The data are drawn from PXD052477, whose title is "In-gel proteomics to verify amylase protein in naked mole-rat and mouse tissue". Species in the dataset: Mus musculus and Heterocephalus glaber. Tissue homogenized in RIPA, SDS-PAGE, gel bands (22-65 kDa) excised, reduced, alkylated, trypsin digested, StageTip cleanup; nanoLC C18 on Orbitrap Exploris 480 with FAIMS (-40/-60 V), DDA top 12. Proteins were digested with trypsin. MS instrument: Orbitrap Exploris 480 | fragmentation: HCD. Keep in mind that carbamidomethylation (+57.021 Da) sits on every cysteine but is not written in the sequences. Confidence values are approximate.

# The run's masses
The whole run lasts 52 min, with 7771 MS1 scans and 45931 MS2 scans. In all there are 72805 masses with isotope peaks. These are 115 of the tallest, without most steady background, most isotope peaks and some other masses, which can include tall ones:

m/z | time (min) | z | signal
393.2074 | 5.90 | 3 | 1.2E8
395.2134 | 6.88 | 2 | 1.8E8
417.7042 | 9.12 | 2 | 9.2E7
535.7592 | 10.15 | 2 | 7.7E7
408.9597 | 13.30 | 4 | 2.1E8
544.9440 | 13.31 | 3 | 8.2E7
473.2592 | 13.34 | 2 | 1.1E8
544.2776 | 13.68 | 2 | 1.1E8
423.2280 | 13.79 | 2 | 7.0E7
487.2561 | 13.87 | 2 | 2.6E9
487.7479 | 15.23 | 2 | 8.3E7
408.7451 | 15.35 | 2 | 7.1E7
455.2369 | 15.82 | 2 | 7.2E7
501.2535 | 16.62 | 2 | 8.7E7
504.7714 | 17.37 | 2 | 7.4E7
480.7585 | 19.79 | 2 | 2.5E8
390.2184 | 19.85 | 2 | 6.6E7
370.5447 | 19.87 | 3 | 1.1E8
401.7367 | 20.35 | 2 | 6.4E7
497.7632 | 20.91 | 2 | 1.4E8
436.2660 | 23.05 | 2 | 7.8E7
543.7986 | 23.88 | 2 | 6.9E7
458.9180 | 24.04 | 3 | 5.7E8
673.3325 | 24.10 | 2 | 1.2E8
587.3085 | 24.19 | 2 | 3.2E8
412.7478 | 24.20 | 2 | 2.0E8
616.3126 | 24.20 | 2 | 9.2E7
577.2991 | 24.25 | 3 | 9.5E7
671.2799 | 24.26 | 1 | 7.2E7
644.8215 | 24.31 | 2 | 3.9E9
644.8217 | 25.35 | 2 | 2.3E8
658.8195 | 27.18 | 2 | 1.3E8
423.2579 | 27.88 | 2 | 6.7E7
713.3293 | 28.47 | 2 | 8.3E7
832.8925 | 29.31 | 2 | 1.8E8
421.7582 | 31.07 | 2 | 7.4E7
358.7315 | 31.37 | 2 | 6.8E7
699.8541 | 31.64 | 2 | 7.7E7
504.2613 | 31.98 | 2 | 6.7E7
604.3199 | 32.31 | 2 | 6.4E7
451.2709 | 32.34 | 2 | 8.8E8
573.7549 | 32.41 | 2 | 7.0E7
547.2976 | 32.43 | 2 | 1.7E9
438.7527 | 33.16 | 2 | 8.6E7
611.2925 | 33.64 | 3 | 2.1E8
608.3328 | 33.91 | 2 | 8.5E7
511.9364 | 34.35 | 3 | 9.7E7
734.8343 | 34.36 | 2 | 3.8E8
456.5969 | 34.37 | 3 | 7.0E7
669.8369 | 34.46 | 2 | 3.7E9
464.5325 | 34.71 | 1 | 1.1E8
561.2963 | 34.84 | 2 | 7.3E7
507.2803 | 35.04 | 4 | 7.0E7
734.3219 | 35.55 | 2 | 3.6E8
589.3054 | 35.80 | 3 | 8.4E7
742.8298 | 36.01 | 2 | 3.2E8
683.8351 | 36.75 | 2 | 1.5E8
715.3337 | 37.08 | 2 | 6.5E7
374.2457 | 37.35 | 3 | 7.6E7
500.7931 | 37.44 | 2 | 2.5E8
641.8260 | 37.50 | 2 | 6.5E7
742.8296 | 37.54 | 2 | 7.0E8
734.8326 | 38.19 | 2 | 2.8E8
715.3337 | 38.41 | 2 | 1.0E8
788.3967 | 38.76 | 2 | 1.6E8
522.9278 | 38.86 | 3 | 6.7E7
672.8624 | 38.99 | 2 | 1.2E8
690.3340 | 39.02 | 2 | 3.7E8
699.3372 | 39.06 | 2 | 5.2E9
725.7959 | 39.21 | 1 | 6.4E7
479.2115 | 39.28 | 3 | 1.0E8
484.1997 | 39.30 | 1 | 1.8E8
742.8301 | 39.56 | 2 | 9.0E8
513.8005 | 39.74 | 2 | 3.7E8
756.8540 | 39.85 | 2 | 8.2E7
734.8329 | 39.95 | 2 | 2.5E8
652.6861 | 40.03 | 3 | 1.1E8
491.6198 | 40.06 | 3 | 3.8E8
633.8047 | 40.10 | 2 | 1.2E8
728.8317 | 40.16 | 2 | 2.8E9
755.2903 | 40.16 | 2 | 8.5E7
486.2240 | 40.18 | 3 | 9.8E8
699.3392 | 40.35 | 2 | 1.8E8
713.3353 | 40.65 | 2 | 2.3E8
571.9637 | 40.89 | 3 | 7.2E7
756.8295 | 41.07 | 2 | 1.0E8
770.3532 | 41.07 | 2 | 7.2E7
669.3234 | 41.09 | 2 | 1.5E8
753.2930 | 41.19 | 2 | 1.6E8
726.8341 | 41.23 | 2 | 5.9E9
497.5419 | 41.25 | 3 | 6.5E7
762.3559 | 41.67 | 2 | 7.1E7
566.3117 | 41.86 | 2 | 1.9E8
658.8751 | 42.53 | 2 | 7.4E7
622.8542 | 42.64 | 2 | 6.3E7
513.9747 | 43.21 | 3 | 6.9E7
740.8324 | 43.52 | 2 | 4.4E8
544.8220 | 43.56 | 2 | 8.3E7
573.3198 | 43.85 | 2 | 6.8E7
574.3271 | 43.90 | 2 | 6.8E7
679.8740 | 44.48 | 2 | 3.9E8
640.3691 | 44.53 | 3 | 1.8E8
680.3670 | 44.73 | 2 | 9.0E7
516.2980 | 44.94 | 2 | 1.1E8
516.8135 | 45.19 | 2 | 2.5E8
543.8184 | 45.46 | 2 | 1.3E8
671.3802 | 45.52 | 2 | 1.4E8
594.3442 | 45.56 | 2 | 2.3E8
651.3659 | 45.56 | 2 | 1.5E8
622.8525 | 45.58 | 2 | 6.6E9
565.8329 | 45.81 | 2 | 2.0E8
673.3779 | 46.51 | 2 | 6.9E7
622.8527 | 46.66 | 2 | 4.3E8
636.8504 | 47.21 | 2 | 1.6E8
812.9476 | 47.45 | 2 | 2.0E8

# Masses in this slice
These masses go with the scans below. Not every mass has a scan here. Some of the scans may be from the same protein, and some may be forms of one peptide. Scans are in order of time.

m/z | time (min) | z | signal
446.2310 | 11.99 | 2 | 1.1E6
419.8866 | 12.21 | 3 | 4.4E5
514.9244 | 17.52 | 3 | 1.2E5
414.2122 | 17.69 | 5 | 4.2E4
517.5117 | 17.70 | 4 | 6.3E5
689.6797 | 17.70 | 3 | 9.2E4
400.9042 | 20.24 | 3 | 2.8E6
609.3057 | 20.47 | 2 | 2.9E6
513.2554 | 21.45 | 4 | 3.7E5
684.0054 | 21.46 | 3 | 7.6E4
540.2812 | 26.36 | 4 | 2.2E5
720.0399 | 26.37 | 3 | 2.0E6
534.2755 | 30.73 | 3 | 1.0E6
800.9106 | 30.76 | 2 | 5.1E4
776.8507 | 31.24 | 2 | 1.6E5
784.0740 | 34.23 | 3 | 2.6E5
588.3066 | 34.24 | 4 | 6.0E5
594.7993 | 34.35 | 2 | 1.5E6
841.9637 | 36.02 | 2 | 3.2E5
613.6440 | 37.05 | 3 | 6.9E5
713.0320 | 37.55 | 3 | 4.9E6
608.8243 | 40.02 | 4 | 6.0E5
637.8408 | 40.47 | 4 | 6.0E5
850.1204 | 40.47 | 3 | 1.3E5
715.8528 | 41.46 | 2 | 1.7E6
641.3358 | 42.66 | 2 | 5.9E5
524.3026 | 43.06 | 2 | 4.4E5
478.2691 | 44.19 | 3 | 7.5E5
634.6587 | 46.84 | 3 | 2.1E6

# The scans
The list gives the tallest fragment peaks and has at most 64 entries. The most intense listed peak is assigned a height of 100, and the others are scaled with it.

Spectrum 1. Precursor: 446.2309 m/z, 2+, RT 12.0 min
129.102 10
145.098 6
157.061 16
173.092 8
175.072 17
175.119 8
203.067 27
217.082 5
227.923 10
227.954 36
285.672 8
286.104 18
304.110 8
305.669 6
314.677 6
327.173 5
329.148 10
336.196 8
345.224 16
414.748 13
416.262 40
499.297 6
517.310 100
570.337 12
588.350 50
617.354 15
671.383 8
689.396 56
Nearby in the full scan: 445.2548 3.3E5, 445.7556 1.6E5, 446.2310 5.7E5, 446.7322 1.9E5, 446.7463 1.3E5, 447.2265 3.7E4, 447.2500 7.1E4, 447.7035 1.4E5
First choice: SDTATAAVR - 0.99
Source protein: Ubiquitin-like modifier-activating enzyme 1 (UBA1, A0A0P6IZQ9, Heterocephalus glaber)
Fragment assignments:
129.102 10 ?
145.098 6 int TA-CO
157.061 16 ?
173.092 8 int TA
175.072 17 a(2)
175.119 8 y(1)
203.067 27 b(2)
217.082 5 int DT
227.923 10 ?
227.954 36 ?
285.672 8 y(6)-H2O++
286.104 18 b(3)-H2O
304.110 8 b(3)
305.669 6 ?
314.677 6 ?
327.173 5 ?
329.148 10 ?
336.196 8 y(7)-H2O++
345.224 16 y(3)
414.748 13 ?
416.262 40 y(4)
499.297 6 y(5)-H2O
517.310 100 y(5)
570.337 12 y(6)-H2O
588.350 50 y(6)
617.354 15 ?
671.383 8 y(7)-H2O
689.396 56 y(7)

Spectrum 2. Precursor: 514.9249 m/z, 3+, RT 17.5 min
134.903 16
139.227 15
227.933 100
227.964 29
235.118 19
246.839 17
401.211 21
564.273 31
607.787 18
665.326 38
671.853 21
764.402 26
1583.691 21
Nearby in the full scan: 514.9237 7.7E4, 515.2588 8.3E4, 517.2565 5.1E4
First choice: AQ(deam)KPHTDVTYPER - 0.85
Source protein: NADH dehydrogenase [ubiquinone] flavoprotein 3, mitochondrial isoform X1 (Ndufv3, A0AAX6P2K5, Heterocephalus glaber)
Fragment assignments:
134.903 16 ?
139.227 15 ?
227.933 100 ?
227.964 29 ?
235.118 19 int PH
246.839 17 ?
401.211 21 y(3)
564.273 31 y(4)
607.787 18 y(10)++
665.326 38 y(5)
671.853 21 y(11)++
764.402 26 y(6)
1583.691 21 ?

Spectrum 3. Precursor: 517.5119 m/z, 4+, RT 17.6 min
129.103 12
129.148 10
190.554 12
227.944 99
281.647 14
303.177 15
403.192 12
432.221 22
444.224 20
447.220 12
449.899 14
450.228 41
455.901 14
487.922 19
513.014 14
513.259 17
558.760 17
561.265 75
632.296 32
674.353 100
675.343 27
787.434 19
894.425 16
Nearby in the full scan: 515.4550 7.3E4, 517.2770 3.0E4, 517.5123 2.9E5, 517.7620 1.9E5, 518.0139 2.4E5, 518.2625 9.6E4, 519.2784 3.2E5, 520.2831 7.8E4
First choice: QAGRGHSEAKEEILEEQR - 0.90
Source protein: NADH dehydrogenase [ubiquinone] flavoprotein 3, mitochondrial isoform X1 (Ndufv3, A0AAX6P2K5, Heterocephalus glaber)
Fragment assignments:
129.103 12 ?
129.148 10 ?
190.554 12 ?
227.944 99 ?
281.647 14 ?
303.177 15 y(2)
403.192 12 b(8)-H2O++
432.221 22 y(3)
444.224 20 ?
447.220 12 ?
449.899 14 ?
450.228 41 y(7)-NH3++
455.901 14 ?
487.922 19 ?
513.014 14 prec-H2O++++
513.259 17 prec-NH3++++
558.760 17 ?
561.265 75 y(4)
632.296 32 b(12)-NH3++
674.353 100 y(5)
675.343 27 ?
787.434 19 y(6)
894.425 16 b(9)

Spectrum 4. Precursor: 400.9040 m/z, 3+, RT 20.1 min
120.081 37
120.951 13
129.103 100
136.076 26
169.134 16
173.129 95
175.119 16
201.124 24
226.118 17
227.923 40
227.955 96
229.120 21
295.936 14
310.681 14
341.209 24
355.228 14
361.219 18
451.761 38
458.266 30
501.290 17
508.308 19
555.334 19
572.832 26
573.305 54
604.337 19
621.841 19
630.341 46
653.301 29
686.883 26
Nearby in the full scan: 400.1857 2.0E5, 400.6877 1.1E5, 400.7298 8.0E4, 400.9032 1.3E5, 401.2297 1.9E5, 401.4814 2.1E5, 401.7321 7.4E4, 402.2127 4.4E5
First choice: unidentified

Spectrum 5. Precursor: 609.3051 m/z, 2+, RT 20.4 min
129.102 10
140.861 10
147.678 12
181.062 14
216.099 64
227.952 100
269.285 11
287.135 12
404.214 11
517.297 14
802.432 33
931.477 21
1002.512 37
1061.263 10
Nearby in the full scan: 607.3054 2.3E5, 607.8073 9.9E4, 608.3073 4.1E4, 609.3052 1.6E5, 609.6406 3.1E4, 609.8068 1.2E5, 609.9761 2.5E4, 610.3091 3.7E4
First choice: SQAEGEVLEQK - 0.99
Source protein: NADH dehydrogenase [ubiquinone] flavoprotein 3, mitochondrial isoform X1 (Ndufv3, A0AAX6P2K5, Heterocephalus glaber)
Fragment assignments:
129.102 10 y(1)-H2O
140.861 10 ?
147.678 12 ?
181.062 14 ?
216.099 64 b(2)
227.952 100 ?
269.285 11 ?
287.135 12 b(3)
404.214 11 y(3)
517.297 14 y(4)
802.432 33 y(7)
931.477 21 y(8)
1002.512 37 y(9)
1061.263 10 ?

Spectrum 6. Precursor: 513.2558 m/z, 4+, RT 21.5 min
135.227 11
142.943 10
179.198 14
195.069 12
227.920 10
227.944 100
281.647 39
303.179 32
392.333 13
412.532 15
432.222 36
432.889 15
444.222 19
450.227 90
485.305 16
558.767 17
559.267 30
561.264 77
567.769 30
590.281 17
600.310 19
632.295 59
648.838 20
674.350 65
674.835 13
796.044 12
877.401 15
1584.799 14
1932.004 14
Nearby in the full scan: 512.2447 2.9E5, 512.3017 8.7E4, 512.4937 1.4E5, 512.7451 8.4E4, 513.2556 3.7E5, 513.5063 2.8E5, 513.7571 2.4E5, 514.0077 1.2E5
Compared with scan 3, the neutral mass is about 17.02 Da lighter. The peaks in common include scan 3's y(2), y(3), y(4) and y(5). Moved by the same mass: that scan's b(9) to 877.40.
First choice: (pyro)-QAGRGHSEAKEEILEEQR - 0.90
Source protein: NADH dehydrogenase [ubiquinone] flavoprotein 3, mitochondrial isoform X1 (Ndufv3, A0AAX6P2K5, Heterocephalus glaber)
Fragment assignments:
135.227 11 ?
142.943 10 ?
179.198 14 ?
195.069 12 ?
227.920 10 ?
227.944 100 ?
281.647 39 ?
303.179 32 y(2)
392.333 13 ?
412.532 15 ?
432.222 36 y(3)
432.889 15 ?
444.222 19 ?
450.227 90 y(7)-NH3++
485.305 16 ?
558.767 17 b(11)-H2O++
559.267 30 ?
561.264 77 y(4)
567.769 30 b(11)++
590.281 17 b(6)
600.310 19 ?
632.295 59 b(12)++
648.838 20 ?
674.350 65 y(5)
674.835 13 ?
796.044 12 ?
877.401 15 b(9)
1584.799 14 ?
1932.004 14 ?

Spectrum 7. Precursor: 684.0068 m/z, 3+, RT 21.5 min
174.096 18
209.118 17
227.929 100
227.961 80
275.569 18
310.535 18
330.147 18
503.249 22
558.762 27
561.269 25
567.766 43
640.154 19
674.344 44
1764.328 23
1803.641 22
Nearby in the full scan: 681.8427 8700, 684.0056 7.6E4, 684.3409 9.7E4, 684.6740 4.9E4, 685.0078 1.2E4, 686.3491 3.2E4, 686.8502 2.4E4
The same neutral mass as scan 6, in a different charge state and at about the same time. Shared peaks include scan 6's b(11)++, y(4) and y(5).
First choice: (pyro)-QAGRGHSEAKEEILEEQR - 0.60
Source protein: NADH dehydrogenase [ubiquinone] flavoprotein 3, mitochondrial isoform X1 (Ndufv3, A0AAX6P2K5, Heterocephalus glaber), if the peptide is right
Fragment assignments:
174.096 18 ?
209.118 17 ?
227.929 100 ?
227.961 80 ?
275.569 18 ?
310.535 18 ?
330.147 18 ?
503.249 22 b(10)++
558.762 27 b(11)-H2O++
561.269 25 y(4)
567.766 43 b(11)++
640.154 19 ?
674.344 44 y(5)
1764.328 23 ?
1803.641 22 ?

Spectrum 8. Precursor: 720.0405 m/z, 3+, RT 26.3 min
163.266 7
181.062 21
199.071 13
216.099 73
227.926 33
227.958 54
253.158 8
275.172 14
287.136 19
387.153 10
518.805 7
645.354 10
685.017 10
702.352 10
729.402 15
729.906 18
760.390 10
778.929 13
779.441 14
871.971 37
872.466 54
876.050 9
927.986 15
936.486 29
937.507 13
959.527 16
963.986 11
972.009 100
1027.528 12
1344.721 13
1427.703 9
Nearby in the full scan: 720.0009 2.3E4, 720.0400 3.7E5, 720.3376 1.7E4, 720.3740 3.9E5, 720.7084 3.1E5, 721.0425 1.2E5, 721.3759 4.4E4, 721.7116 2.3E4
Compared with scan 5, the neutral mass is about 940.50 Da heavier. Recurring here: that scan's b(2) and b(3). Shifted by that mass: scan 5's y(3) to 1344.72 (y(11) here).
First choice: SQAEGEVLEQKAKDEQLQK - 0.99
Source protein: NADH dehydrogenase [ubiquinone] flavoprotein 3, mitochondrial isoform X1 (Ndufv3, A0AAX6P2K5, Heterocephalus glaber)
Fragment assignments:
163.266 7 ?
181.062 21 ?
199.071 13 b(2)-NH3
216.099 73 b(2)
227.926 33 ?
227.958 54 ?
253.158 8 ?
275.172 14 y(2)
287.136 19 b(3)
387.153 10 int AEGE
518.805 7 ?
645.354 10 y(5)
685.017 10 ?
702.352 10 ?
729.402 15 y(12)++
729.906 18 y(12)++ isotope
760.390 10 y(6)
778.929 13 y(13)++
779.441 14 ?
871.971 37 y(15)++
872.466 54 y(15)++ isotope
876.050 9 ?
927.986 15 y(16)-NH3++
936.486 29 y(16)++
937.507 13 ?
959.527 16 y(8)
963.986 11 ?
972.009 100 y(17)++
1027.528 12 y(18)-NH3++
1344.721 13 y(11)
1427.703 9 ?

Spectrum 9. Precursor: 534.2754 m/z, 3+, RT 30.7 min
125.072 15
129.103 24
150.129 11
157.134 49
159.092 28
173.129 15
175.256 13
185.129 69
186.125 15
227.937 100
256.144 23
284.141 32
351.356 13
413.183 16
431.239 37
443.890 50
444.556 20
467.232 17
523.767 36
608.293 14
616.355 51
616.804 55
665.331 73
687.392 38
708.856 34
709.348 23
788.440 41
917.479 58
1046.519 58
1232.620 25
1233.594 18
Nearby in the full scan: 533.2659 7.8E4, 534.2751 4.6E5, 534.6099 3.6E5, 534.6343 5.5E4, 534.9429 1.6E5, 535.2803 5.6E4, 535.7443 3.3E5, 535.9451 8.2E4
First choice: LASPWEETAGKQAGR - 0.99
Source protein: NADH dehydrogenase [ubiquinone] flavoprotein 3, mitochondrial isoform X1 (Ndufv3, A0AAX6P2K5, Heterocephalus glaber)
Fragment assignments:
125.072 15 ?
129.103 24 ?
150.129 11 ?
157.134 49 a(2)
159.092 28 immonium W
173.129 15 ?
175.256 13 ?
185.129 69 b(2)
186.125 15 int GK
227.937 100 ?
256.144 23 int PW-CO
284.141 32 int PW
351.356 13 ?
413.183 16 int PWE
431.239 37 y(4)
443.890 50 y(12)+++
444.556 20 ?
467.232 17 ?
523.767 36 y(10)++
608.293 14 y(11)-NH3++
616.355 51 y(6)
616.804 55 y(11)++
665.331 73 y(12)++
687.392 38 y(7)
708.856 34 y(13)++
709.348 23 ?
788.440 41 y(8)
917.479 58 y(9)
1046.519 58 y(10)
1232.620 25 y(11)
1233.594 18 ?

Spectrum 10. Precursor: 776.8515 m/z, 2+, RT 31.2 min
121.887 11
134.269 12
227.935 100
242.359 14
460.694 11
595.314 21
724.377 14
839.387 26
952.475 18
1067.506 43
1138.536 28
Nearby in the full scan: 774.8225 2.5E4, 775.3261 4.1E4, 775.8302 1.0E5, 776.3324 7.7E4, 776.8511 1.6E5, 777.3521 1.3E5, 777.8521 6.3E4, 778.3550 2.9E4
First choice: NGNEADIDEGLYSR - 0.90
Source protein: Ubiquitin-like modifier-activating enzyme 1 (UBA1, A0A0P6IZQ9, Heterocephalus glaber)
Fragment assignments:
121.887 11 ?
134.269 12 ?
227.935 100 ?
242.359 14 ?
460.694 11 ?
595.314 21 y(5)
724.377 14 ?
839.387 26 y(7)
952.475 18 y(8)
1067.506 43 y(9)
1138.536 28 y(10)

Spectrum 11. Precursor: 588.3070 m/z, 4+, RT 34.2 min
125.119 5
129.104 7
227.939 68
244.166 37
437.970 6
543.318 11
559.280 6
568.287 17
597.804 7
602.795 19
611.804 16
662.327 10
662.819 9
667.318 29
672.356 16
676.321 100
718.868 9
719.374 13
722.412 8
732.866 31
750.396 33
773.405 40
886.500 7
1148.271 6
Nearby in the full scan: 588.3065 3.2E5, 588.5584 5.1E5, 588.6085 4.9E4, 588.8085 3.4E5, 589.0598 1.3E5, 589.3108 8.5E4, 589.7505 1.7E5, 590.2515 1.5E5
First choice: GRAVAGTHPSGSGSELLTEEGLPK - 0.90
Source protein: NADH dehydrogenase [ubiquinone] flavoprotein 3, mitochondrial isoform X1 (Ndufv3, A0AAX6P2K5, Heterocephalus glaber)
Fragment assignments:
125.119 5 ?
129.104 7 y(1)-H2O
227.939 68 ?
244.166 37 y(2)
437.970 6 ?
543.318 11 y(5)
559.280 6 b(13)-H2O++
568.287 17 b(13)++
597.804 7 ?
602.795 19 b(14)-H2O++
611.804 16 b(14)++
662.327 10 ?
662.819 9 ?
667.318 29 b(15)-H2O++
672.356 16 y(6)
676.321 100 b(15)++
718.868 9 ?
719.374 13 ?
722.412 8 a(8)
732.866 31 b(16)++
750.396 33 b(8)
773.405 40 y(7)
886.500 7 y(8)
1148.271 6 ?

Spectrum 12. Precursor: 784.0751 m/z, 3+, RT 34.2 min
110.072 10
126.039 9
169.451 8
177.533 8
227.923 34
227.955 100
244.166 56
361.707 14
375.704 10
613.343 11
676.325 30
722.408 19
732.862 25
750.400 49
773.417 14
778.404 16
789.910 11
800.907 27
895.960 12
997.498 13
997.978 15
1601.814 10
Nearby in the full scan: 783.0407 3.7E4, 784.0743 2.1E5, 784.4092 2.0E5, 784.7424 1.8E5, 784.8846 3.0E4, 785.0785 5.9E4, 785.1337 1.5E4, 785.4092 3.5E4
The same neutral mass as scan 11, in a different charge state and at about the same time. Recurring here: that scan's b(8), b(15)++, b(16)++, y(2) and y(7).
First choice: GRAVAGTHPSGSGSELLTEEGLPK - 0.90
Source protein: NADH dehydrogenase [ubiquinone] flavoprotein 3, mitochondrial isoform X1 (Ndufv3, A0AAX6P2K5, Heterocephalus glaber)
Fragment assignments:
110.072 10 immonium H
126.039 9 ?
169.451 8 ?
177.533 8 ?
227.923 34 ?
227.955 100 ?
244.166 56 y(2)
361.707 14 ?
375.704 10 b(8)++
613.343 11 b(7)
676.325 30 b(15)++
722.408 19 a(8)
732.862 25 b(16)++
750.400 49 b(8)
773.417 14 y(7)
778.404 16 prec-NH3+++
789.910 11 ?
800.907 27 y(16)++
895.960 12 ?
997.498 13 b(21)++
997.978 15 ?
1601.814 10 ?

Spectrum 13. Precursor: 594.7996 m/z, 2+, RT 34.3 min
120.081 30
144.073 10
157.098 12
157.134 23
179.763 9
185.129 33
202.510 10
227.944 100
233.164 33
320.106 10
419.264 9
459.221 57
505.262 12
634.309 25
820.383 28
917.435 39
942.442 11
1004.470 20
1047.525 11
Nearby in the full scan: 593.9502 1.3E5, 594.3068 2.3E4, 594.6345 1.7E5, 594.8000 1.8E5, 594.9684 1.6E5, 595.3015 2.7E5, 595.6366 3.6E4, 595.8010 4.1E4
Against scan 9, the neutral mass is about 412.22 Da lighter. Shared peaks include that scan's b(2). Shifted by that mass, divided by the ion's charge: scan 9's y(9) to 505.26 (y(5) here), y(10) to 634.31 (y(6) here), y(11) to 820.38 (y(7) here), y(12)++ to 459.22 (y(8)++ here).
First choice: LASPWEETAGK - 0.99
Source protein: NADH dehydrogenase [ubiquinone] flavoprotein 3, mitochondrial isoform X1 (Ndufv3, A0AAX6P2K5, Heterocephalus glaber)
Fragment assignments:
120.081 30 ?
144.073 10 ?
157.098 12 ?
157.134 23 a(2)
179.763 9 ?
185.129 33 b(2)
202.510 10 ?
227.944 100 ?
233.164 33 ?
320.106 10 ?
419.264 9 ?
459.221 57 y(8)++
505.262 12 y(5)
634.309 25 y(6)
820.383 28 y(7)
917.435 39 y(8)
942.442 11 ?
1004.470 20 y(9)
1047.525 11 ?

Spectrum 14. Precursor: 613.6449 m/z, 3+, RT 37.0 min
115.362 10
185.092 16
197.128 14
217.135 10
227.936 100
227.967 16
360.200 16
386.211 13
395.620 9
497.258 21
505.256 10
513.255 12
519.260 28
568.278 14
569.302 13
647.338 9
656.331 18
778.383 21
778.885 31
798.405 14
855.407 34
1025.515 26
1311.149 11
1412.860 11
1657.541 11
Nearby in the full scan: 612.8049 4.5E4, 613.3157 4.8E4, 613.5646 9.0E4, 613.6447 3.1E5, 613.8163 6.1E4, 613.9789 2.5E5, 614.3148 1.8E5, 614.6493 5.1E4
First choice: VPSPFSAQGLGTEAHGGAR - 0.90
Source protein: NADH dehydrogenase [ubiquinone] flavoprotein 3, mitochondrial isoform X1 (Ndufv3, A0AAX6P2K5, Heterocephalus glaber)
Fragment assignments:
115.362 10 ?
185.092 16 ?
197.128 14 b(2)
217.135 10 ?
227.936 100 ?
227.967 16 ?
360.200 16 y(4)
386.211 13 ?
395.620 9 ?
497.258 21 y(5)
505.256 10 ?
513.255 12 y(11)++
519.260 28 y(16)+++
568.278 14 y(12)-H2O++
569.302 13 ?
647.338 9 ?
656.331 18 y(14)++
778.383 21 y(16)++
778.885 31 y(16)++ isotope
798.405 14 ?
855.407 34 y(9)
1025.515 26 y(11)
1311.149 11 ?
1412.860 11 ?
1657.541 11 ?

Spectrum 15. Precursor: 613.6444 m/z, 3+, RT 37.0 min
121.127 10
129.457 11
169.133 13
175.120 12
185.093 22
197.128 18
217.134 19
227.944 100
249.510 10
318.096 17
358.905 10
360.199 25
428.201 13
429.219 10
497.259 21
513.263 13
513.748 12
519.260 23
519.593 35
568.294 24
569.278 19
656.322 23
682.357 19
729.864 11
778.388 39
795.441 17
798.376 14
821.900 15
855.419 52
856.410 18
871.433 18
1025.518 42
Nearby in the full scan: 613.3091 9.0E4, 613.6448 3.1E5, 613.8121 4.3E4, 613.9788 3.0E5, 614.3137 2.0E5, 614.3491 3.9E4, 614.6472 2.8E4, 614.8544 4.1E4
The same precursor as scan 14 and at about the same time. Shared peaks include that scan's y(4), y(5), y(9), y(11), y(11)++, y(14)++, y(16)++ and y(16)+++.
First choice: VPSPFSAQGLGTEAHGGAR - 0.99
Source protein: NADH dehydrogenase [ubiquinone] flavoprotein 3, mitochondrial isoform X1 (Ndufv3, A0AAX6P2K5, Heterocephalus glaber)
Fragment assignments:
121.127 10 ?
129.457 11 ?
169.133 13 a(2)
175.120 12 y(1)
185.093 22 int PS
197.128 18 b(2)
217.134 19 ?
227.944 100 ?
249.510 10 ?
318.096 17 ?
358.905 10 ?
360.199 25 y(4)
428.201 13 y(9)++
429.219 10 ?
497.259 21 y(5)
513.263 13 y(11)++
513.748 12 ?
519.260 23 y(16)+++
519.593 35 y(16)+++ isotope
568.294 24 y(6)
569.278 19 ?
656.322 23 y(14)++
682.357 19 ?
729.864 11 y(15)++
778.388 39 y(16)++
795.441 17 ?
798.376 14 y(8)
821.900 15 y(17)++
855.419 52 y(9)
856.410 18 ?
871.433 18 b(9)
1025.518 42 y(11)

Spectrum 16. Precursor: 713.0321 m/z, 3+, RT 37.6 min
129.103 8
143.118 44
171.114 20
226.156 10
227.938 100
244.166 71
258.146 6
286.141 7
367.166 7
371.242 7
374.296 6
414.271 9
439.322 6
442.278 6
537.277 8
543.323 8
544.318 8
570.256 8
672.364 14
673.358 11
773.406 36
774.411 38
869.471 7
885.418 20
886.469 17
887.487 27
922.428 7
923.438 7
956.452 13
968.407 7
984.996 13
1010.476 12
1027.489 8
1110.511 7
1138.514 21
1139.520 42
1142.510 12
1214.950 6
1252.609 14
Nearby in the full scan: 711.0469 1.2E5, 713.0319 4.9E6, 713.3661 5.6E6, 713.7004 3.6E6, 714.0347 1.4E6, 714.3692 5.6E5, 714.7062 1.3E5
Relative to scan 11, the neutral mass is about 213.12 Da lighter. The peaks in common include that scan's y(2), y(5), y(6) and y(7). Moved by the same mass: scan 11's b(8) to 537.28 (b(6) here).
First choice: AVAGTHPSGSGSELLTEEGLPK - 0.90
Source protein: NADH dehydrogenase [ubiquinone] flavoprotein 3, mitochondrial isoform X1 (Ndufv3, A0AAX6P2K5, Heterocephalus glaber)
Fragment assignments:
129.103 8 y(1)-H2O
143.118 44 a(2)
171.114 20 b(2)
226.156 10 y(2)-H2O
227.938 100 ?
244.166 71 y(2)
258.146 6 ?
286.141 7 ?
367.166 7 ?
371.242 7 ?
374.296 6 ?
414.271 9 y(4)
439.322 6 ?
442.278 6 ?
537.277 8 b(6)
543.323 8 y(5)
544.318 8 ?
570.256 8 ?
672.364 14 y(6)
673.358 11 ?
773.406 36 y(7)
774.411 38 ?
869.471 7 y(8)-NH3
885.418 20 ?
886.469 17 ?
887.487 27 ?
922.428 7 b(11)
923.438 7 b(11) isotope
956.452 13 ?
968.407 7 ?
984.996 13 ?
1010.476 12 ?
1027.489 8 ?
1110.511 7 ?
1138.514 21 b(13)
1139.520 42 ?
1142.510 12 ?
1214.950 6 ?
1252.609 14 ?

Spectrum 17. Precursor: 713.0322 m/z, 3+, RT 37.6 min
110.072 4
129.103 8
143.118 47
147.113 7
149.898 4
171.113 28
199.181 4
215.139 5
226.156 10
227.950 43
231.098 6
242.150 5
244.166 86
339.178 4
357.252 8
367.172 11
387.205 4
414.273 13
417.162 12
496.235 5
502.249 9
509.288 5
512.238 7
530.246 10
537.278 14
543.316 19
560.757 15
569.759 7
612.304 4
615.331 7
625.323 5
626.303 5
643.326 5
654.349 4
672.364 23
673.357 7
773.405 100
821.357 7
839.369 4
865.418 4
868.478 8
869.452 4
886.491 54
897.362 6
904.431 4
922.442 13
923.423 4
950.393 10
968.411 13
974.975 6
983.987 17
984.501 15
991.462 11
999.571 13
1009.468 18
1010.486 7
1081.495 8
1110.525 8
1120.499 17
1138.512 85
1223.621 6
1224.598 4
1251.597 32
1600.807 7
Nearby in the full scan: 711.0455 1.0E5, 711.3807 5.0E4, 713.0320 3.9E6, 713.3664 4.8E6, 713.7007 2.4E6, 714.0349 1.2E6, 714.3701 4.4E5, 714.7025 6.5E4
Same precursor as scan 16 and at about the same time. Recurring here: scan 16's b(6), b(11), b(13), y(2), y(4), y(5), y(6) and y(7).
First choice: AVAGTHPSGSGSELLTEEGLPK - 0.99
Source protein: NADH dehydrogenase [ubiquinone] flavoprotein 3, mitochondrial isoform X1 (Ndufv3, A0AAX6P2K5, Heterocephalus glaber)
Fragment assignments:
110.072 4 immonium H
129.103 8 y(1)-H2O
143.118 47 a(2)
147.113 7 y(1)
149.898 4 ?
171.113 28 b(2)
199.181 4 ?
215.139 5 int LT
226.156 10 y(2)-H2O
227.950 43 ?
231.098 6 int TE
242.150 5 b(3)
244.166 86 y(2)
339.178 4 ?
357.252 8 y(3)
367.172 11 int AGTH
387.205 4 y(7)++
414.273 13 y(4)
417.162 12 int TEEG
496.235 5 b(12)-H2O++
502.249 9 ?
509.288 5 ?
512.238 7 ?
530.246 10 ?
537.278 14 b(6)
543.316 19 y(5)
560.757 15 b(13)-H2O++
569.759 7 b(13)++
612.304 4 ?
615.331 7 ?
625.323 5 ?
626.303 5 b(14)++
643.326 5 ?
654.349 4 y(6)-H2O
672.364 23 y(6)
673.357 7 ?
773.405 100 y(7)
821.357 7 ?
839.369 4 ?
865.418 4 b(10)
868.478 8 y(8)-H2O
869.452 4 ?
886.491 54 y(8)
897.362 6 ?
904.431 4 b(11)-H2O
922.442 13 b(11)
923.423 4 ?
950.393 10 ?
968.411 13 ?
974.975 6 y(20)-H2O++
983.987 17 y(20)++
984.501 15 ?
991.462 11 b(12)-H2O
999.571 13 y(9)
1009.468 18 b(12)
1010.486 7 ?
1081.495 8 ?
1110.525 8 a(13)
1120.499 17 b(13)-H2O
1138.512 85 b(13)
1223.621 6 ?
1224.598 4 ?
1251.597 32 b(14)
1600.807 7 y(16)

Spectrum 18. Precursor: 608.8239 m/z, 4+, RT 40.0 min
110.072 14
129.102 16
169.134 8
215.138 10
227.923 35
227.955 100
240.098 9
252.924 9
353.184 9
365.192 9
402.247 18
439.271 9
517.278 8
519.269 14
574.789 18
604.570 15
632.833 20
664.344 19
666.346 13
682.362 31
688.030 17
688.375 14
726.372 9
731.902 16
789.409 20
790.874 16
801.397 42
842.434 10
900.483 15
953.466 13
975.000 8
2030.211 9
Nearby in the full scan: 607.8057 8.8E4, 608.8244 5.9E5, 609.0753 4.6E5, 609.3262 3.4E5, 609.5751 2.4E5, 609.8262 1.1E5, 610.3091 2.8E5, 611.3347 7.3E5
First choice: QEILENKDVVVQHVHFDGLGR - 0.99
Source protein: Sorting and assembly machinery component 50 homolog (Samm50, Q8BGH2, Mus musculus)
Fragment assignments:
110.072 14 immonium H
129.102 16 ?
169.134 8 ?
215.138 10 ?
227.923 35 ?
227.955 100 ?
240.098 9 b(2)-H2O
252.924 9 ?
353.184 9 b(3)-H2O
365.192 9 int VQH
402.247 18 y(4)
439.271 9 ?
517.278 8 y(5)
519.269 14 y(9)++
574.789 18 y(10)-NH3++
604.570 15 prec-NH3++++
632.833 20 y(11)++
664.344 19 y(6)
666.346 13 ?
682.362 31 y(12)++
688.030 17 y(18)+++
688.375 14 ?
726.372 9 ?
731.902 16 y(13)++
789.409 20 y(14)++
790.874 16 ?
801.397 42 y(7)
842.434 10 ?
900.483 15 y(8)
953.466 13 b(8)-NH3
975.000 8 y(17)++
2030.211 9 ?

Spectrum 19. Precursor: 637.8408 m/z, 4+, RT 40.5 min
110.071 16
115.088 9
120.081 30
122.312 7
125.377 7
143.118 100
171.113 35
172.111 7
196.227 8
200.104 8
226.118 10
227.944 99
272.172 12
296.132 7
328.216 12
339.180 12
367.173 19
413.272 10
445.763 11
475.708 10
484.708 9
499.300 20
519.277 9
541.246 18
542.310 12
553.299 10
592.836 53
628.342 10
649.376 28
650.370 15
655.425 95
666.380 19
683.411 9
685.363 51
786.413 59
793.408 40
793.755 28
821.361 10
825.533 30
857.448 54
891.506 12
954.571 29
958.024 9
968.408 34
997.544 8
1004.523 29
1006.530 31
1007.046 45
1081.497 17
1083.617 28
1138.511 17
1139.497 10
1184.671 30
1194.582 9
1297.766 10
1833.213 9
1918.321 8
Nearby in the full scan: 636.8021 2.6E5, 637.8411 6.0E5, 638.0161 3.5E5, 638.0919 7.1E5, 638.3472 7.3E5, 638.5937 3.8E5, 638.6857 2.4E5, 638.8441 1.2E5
Against scan 17, this peptide measures about 411.26 Da heavier. Recurring here: scan 17's b(2) and b(13). Moved by the same mass: that scan's y(2) to 655.43 (y(6) here), y(4) to 825.53 (y(8) here), y(5) to 954.57 (y(9) here), y(6) to 1083.62 (y(10) here), y(7) to 1184.67 (y(11) here).
First choice: AVAGTHPSGSGSELLTEEGLPKALAR - 0.90
Source protein: NADH dehydrogenase [ubiquinone] flavoprotein 3, mitochondrial isoform X1 (Ndufv3, A0AAX6P2K5, Heterocephalus glaber)
Fragment assignments:
110.071 16 immonium H
115.088 9 ?
120.081 30 ?
122.312 7 ?
125.377 7 ?
143.118 100 a(2)
171.113 35 b(2)
172.111 7 ?
196.227 8 ?
200.104 8 ?
226.118 10 ?
227.944 99 ?
272.172 12 ?
296.132 7 ?
328.216 12 y(6)++
339.180 12 ?
367.173 19 int AGTH
413.272 10 y(8)++
445.763 11 ?
475.708 10 ?
484.708 9 ?
499.300 20 ?
519.277 9 b(6)-H2O
541.246 18 ?
542.310 12 y(10)++
553.299 10 ?
592.836 53 y(11)++
628.342 10 ?
649.376 28 y(12)++
650.370 15 ?
655.425 95 y(6)
666.380 19 ?
683.411 9 ?
685.363 51 ?
786.413 59 ?
793.408 40 y(24)+++
793.755 28 ?
821.361 10 ?
825.533 30 y(8)
857.448 54 ?
891.506 12 ?
954.571 29 y(9)
958.024 9 y(19)++
968.408 34 ?
997.544 8 y(20)-H2O++
1004.523 29 ?
1006.530 31 y(20)++
1007.046 45 ?
1081.497 17 ?
1083.617 28 y(10)
1138.511 17 b(13)
1139.497 10 ?
1184.671 30 y(11)
1194.582 9 ?
1297.766 10 y(12)
1833.213 9 ?
1918.321 8 ?
Probable second peptide in the scan: QAIKELPQFATGENLPR/3 at m/z 638.02, with 200.10 is b(2); 272.17 is y(2); 499.30 is y(4); 628.34 is y(5); 683.41 is b(6); 685.36 is y(6); 786.41 is y(7); 857.45 is y(8); 1004.52 is y(9)

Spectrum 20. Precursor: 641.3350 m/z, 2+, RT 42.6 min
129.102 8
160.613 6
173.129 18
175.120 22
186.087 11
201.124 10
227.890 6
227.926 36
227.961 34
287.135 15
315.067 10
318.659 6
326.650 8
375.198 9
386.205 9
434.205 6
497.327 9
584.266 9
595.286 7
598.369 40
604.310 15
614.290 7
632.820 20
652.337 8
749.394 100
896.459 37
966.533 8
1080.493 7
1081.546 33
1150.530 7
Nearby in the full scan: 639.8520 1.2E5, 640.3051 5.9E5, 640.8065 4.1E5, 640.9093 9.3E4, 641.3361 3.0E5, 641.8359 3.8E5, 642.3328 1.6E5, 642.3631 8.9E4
First choice: VTGQFPW(kyn)SSLR - 0.85
Source protein: Sorting and assembly machinery component 50 homolog (Samm50, Q8BGH2, Mus musculus)
Fragment assignments:
129.102 8 ?
160.613 6 ?
173.129 18 a(2)
175.120 22 y(1)
186.087 11 int GQ
201.124 10 b(2)
227.890 6 ?
227.926 36 ?
227.961 34 ?
287.135 15 int TGQ
315.067 10 ?
318.659 6 ?
326.650 8 ?
375.198 9 y(6)++
386.205 9 b(4)
434.205 6 int TGQF
497.327 9 ?
584.266 9 ?
595.286 7 ?
598.369 40 ?
604.310 15 ?
614.290 7 ?
632.820 20 prec-NH3++
652.337 8 y(5)
749.394 100 y(6)
896.459 37 y(7)
966.533 8 ?
1080.493 7 ?
1081.546 33 y(9)
1150.530 7 ?

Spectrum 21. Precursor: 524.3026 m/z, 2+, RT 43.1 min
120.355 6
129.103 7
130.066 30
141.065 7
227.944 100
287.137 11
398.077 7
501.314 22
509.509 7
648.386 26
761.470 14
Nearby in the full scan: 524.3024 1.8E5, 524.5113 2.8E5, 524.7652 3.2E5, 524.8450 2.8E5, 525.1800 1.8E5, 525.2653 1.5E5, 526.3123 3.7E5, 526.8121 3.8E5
First choice: TGQLFGGLVR - 0.90
Source protein: Anion exchange protein (GW7_01550, G5BIZ5, Heterocephalus glaber)
Fragment assignments:
120.355 6 ?
129.103 7 ?
130.066 30 ?
141.065 7 b(2)-H2O
227.944 100 ?
287.137 11 b(3)
398.077 7 ?
501.314 22 y(5)
509.509 7 ?
648.386 26 y(6)
761.470 14 y(7)

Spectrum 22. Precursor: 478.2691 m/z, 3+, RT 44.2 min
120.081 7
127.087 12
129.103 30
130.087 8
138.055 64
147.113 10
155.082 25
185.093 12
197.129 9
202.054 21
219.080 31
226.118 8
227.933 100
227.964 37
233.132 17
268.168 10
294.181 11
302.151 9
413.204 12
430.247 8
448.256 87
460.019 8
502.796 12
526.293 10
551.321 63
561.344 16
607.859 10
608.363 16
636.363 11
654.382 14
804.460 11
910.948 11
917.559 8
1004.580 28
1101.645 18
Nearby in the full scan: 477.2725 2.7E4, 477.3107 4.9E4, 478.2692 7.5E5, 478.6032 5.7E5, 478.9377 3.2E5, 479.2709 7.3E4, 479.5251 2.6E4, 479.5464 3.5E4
First choice: AM(ox)LPSLDKLPGFK - 0.99
Source protein: Ubiquitin-like modifier-activating enzyme 1 (UBA1, A0A0P6IZQ9, Heterocephalus glaber)
Fragment assignments:
120.081 7 immonium F
127.087 12 ?
129.103 30 y(1)-H2O
130.087 8 y(1)-NH3
138.055 64 ?
147.113 10 y(1)
155.082 25 b(2)-CH4SO
185.093 12 int PS
197.129 9 ?
202.054 21 ?
219.080 31 b(2)
226.118 8 ?
227.933 100 ?
227.964 37 ?
233.132 17 ?
268.168 10 b(3)-CH4SO
294.181 11 y(2)
302.151 9 int PGF
413.204 12 int PSLD
430.247 8 y(4)-H2O
448.256 87 y(4)
460.019 8 ?
502.796 12 y(9)++
526.293 10 ?
551.321 63 y(10)++
561.344 16 y(5)
607.859 10 y(11)++
608.363 16 ?
636.363 11 ?
654.382 14 int PSLDKL
804.460 11 y(7)
910.948 11 ?
917.559 8 y(8)
1004.580 28 y(9)
1101.645 18 y(10)

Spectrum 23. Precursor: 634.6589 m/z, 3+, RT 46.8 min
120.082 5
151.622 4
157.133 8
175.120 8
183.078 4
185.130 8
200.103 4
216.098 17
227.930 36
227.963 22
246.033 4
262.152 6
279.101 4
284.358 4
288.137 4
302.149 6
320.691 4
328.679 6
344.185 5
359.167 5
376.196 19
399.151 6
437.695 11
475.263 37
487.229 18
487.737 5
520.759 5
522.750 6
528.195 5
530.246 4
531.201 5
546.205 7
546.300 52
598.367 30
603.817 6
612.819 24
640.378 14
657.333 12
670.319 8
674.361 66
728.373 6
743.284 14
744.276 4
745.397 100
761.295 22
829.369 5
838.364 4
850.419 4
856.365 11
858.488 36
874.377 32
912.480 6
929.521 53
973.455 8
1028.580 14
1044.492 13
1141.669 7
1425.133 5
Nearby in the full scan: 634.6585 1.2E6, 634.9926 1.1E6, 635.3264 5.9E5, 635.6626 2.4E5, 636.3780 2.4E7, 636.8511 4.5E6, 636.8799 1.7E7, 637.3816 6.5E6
First choice: SQEDATELVALAQAVNSR - 0.99
Source protein: Ubiquitin-like modifier-activating enzyme 1 (UBA1, A0A0P6IZQ9, Heterocephalus glaber)
Fragment assignments:
120.082 5 ?
151.622 4 ?
157.133 8 int AL-CO
175.120 8 y(1)
183.078 4 ?
185.130 8 int AL
200.103 4 int AQ
216.098 17 b(2)
227.930 36 ?
227.963 22 ?
246.033 4 ?
262.152 6 y(2)
279.101 4 ?
284.358 4 ?
288.137 4 ?
302.149 6 ?
320.691 4 ?
328.679 6 y(6)-H2O++
344.185 5 int TEL
359.167 5 y(3)-NH3
376.196 19 y(3)
399.151 6 ?
437.695 11 ?
475.263 37 y(4)
487.229 18 ?
487.737 5 ?
520.759 5 ?
522.750 6 ?
528.195 5 ?
530.246 4 ?
531.201 5 b(5)
546.205 7 ?
546.300 52 y(5)
598.367 30 ?
603.817 6 ?
612.819 24 ?
640.378 14 ?
657.333 12 y(6)-NH3
670.319 8 ?
674.361 66 y(6)
728.373 6 y(7)-NH3
743.284 14 b(7)-H2O
744.276 4 b(7)-NH3
745.397 100 y(7)
761.295 22 b(7)
829.369 5 ?
838.364 4 ?
850.419 4 ?
856.365 11 b(8)-H2O
858.488 36 y(8)
874.377 32 b(8)
912.480 6 y(9)-NH3
929.521 53 y(9)
973.455 8 b(9)
1028.580 14 y(10)
1044.492 13 b(10)
1141.669 7 y(11)
1425.133 5 ?

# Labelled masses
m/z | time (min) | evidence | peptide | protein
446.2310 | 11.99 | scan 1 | SDTATAAVR | UBA1
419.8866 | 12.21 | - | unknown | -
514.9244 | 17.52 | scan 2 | AQ(deam)KPHTDVTYPER | Ndufv3
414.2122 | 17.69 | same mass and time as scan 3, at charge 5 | QAGRGHSEAKEEILEEQR | Ndufv3
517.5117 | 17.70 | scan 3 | QAGRGHSEAKEEILEEQR | Ndufv3
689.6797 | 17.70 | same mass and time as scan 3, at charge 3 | QAGRGHSEAKEEILEEQR | Ndufv3
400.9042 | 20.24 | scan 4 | unknown | -
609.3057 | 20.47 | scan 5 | SQAEGEVLEQK | Ndufv3
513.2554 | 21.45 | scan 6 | (pyro)-QAGRGHSEAKEEILEEQR | Ndufv3
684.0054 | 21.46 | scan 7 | (pyro)-QAGRGHSEAKEEILEEQR (uncertain) | Ndufv3, if the peptide is right
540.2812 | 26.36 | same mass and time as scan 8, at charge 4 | SQAEGEVLEQKAKDEQLQK | Ndufv3
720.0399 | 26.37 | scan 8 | SQAEGEVLEQKAKDEQLQK | Ndufv3
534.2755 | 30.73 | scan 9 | LASPWEETAGKQAGR | Ndufv3
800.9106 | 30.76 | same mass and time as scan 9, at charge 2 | LASPWEETAGKQAGR | Ndufv3
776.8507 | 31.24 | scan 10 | NGNEADIDEGLYSR | UBA1
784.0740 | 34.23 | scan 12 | GRAVAGTHPSGSGSELLTEEGLPK | Ndufv3
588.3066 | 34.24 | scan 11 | GRAVAGTHPSGSGSELLTEEGLPK | Ndufv3
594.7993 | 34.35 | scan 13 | LASPWEETAGK | Ndufv3
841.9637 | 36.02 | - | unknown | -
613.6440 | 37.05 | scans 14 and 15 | VPSPFSAQGLGTEAHGGAR | Ndufv3
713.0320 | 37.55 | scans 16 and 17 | AVAGTHPSGSGSELLTEEGLPK | Ndufv3
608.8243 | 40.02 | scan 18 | QEILENKDVVVQHVHFDGLGR | Samm50
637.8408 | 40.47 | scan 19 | AVAGTHPSGSGSELLTEEGLPKALAR | Ndufv3
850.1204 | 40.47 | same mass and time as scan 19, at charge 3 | AVAGTHPSGSGSELLTEEGLPKALAR | Ndufv3
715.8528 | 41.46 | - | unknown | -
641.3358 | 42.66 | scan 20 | VTGQFPW(kyn)SSLR | Samm50
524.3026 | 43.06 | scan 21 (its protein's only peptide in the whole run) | TGQLFGGLVR | Anion exchange protein (G5BIZ5) (rests on one peptide)
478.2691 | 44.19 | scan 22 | AM(ox)LPSLDKLPGFK | UBA1
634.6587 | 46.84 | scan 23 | SQEDATELVALAQAVNSR | UBA1

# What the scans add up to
- Scans 1, 10, 22 and 23: 4 peptides of Ubiquitin-like modifier-activating enzyme 1 (UBA1, A0A0P6IZQ9, Heterocephalus glaber). These scans cover residues 44-57, 351-368, 529-537 and 831-843 of its 1058 residues.
- Scans 2, 3, 5, 6, 8, 9, 11, 12, 13, 14, 15, 16, 17 and 19: 10 peptides of NADH dehydrogenase [ubiquinone] flavoprotein 3, mitochondrial isoform X1 (Ndufv3, A0AAX6P2K5, Heterocephalus glaber). These scans cover residues 93-120, 130-148, 215-227, 256-274 and 334-362 of its 455 residues. Scan 7 may belong here too.
- Scans 18 and 20: 2 peptides of Sorting and assembly machinery component 50 homolog (Samm50, Q8BGH2, Mus musculus). These scans cover residues 37-57 and 195-205 of its 469 residues.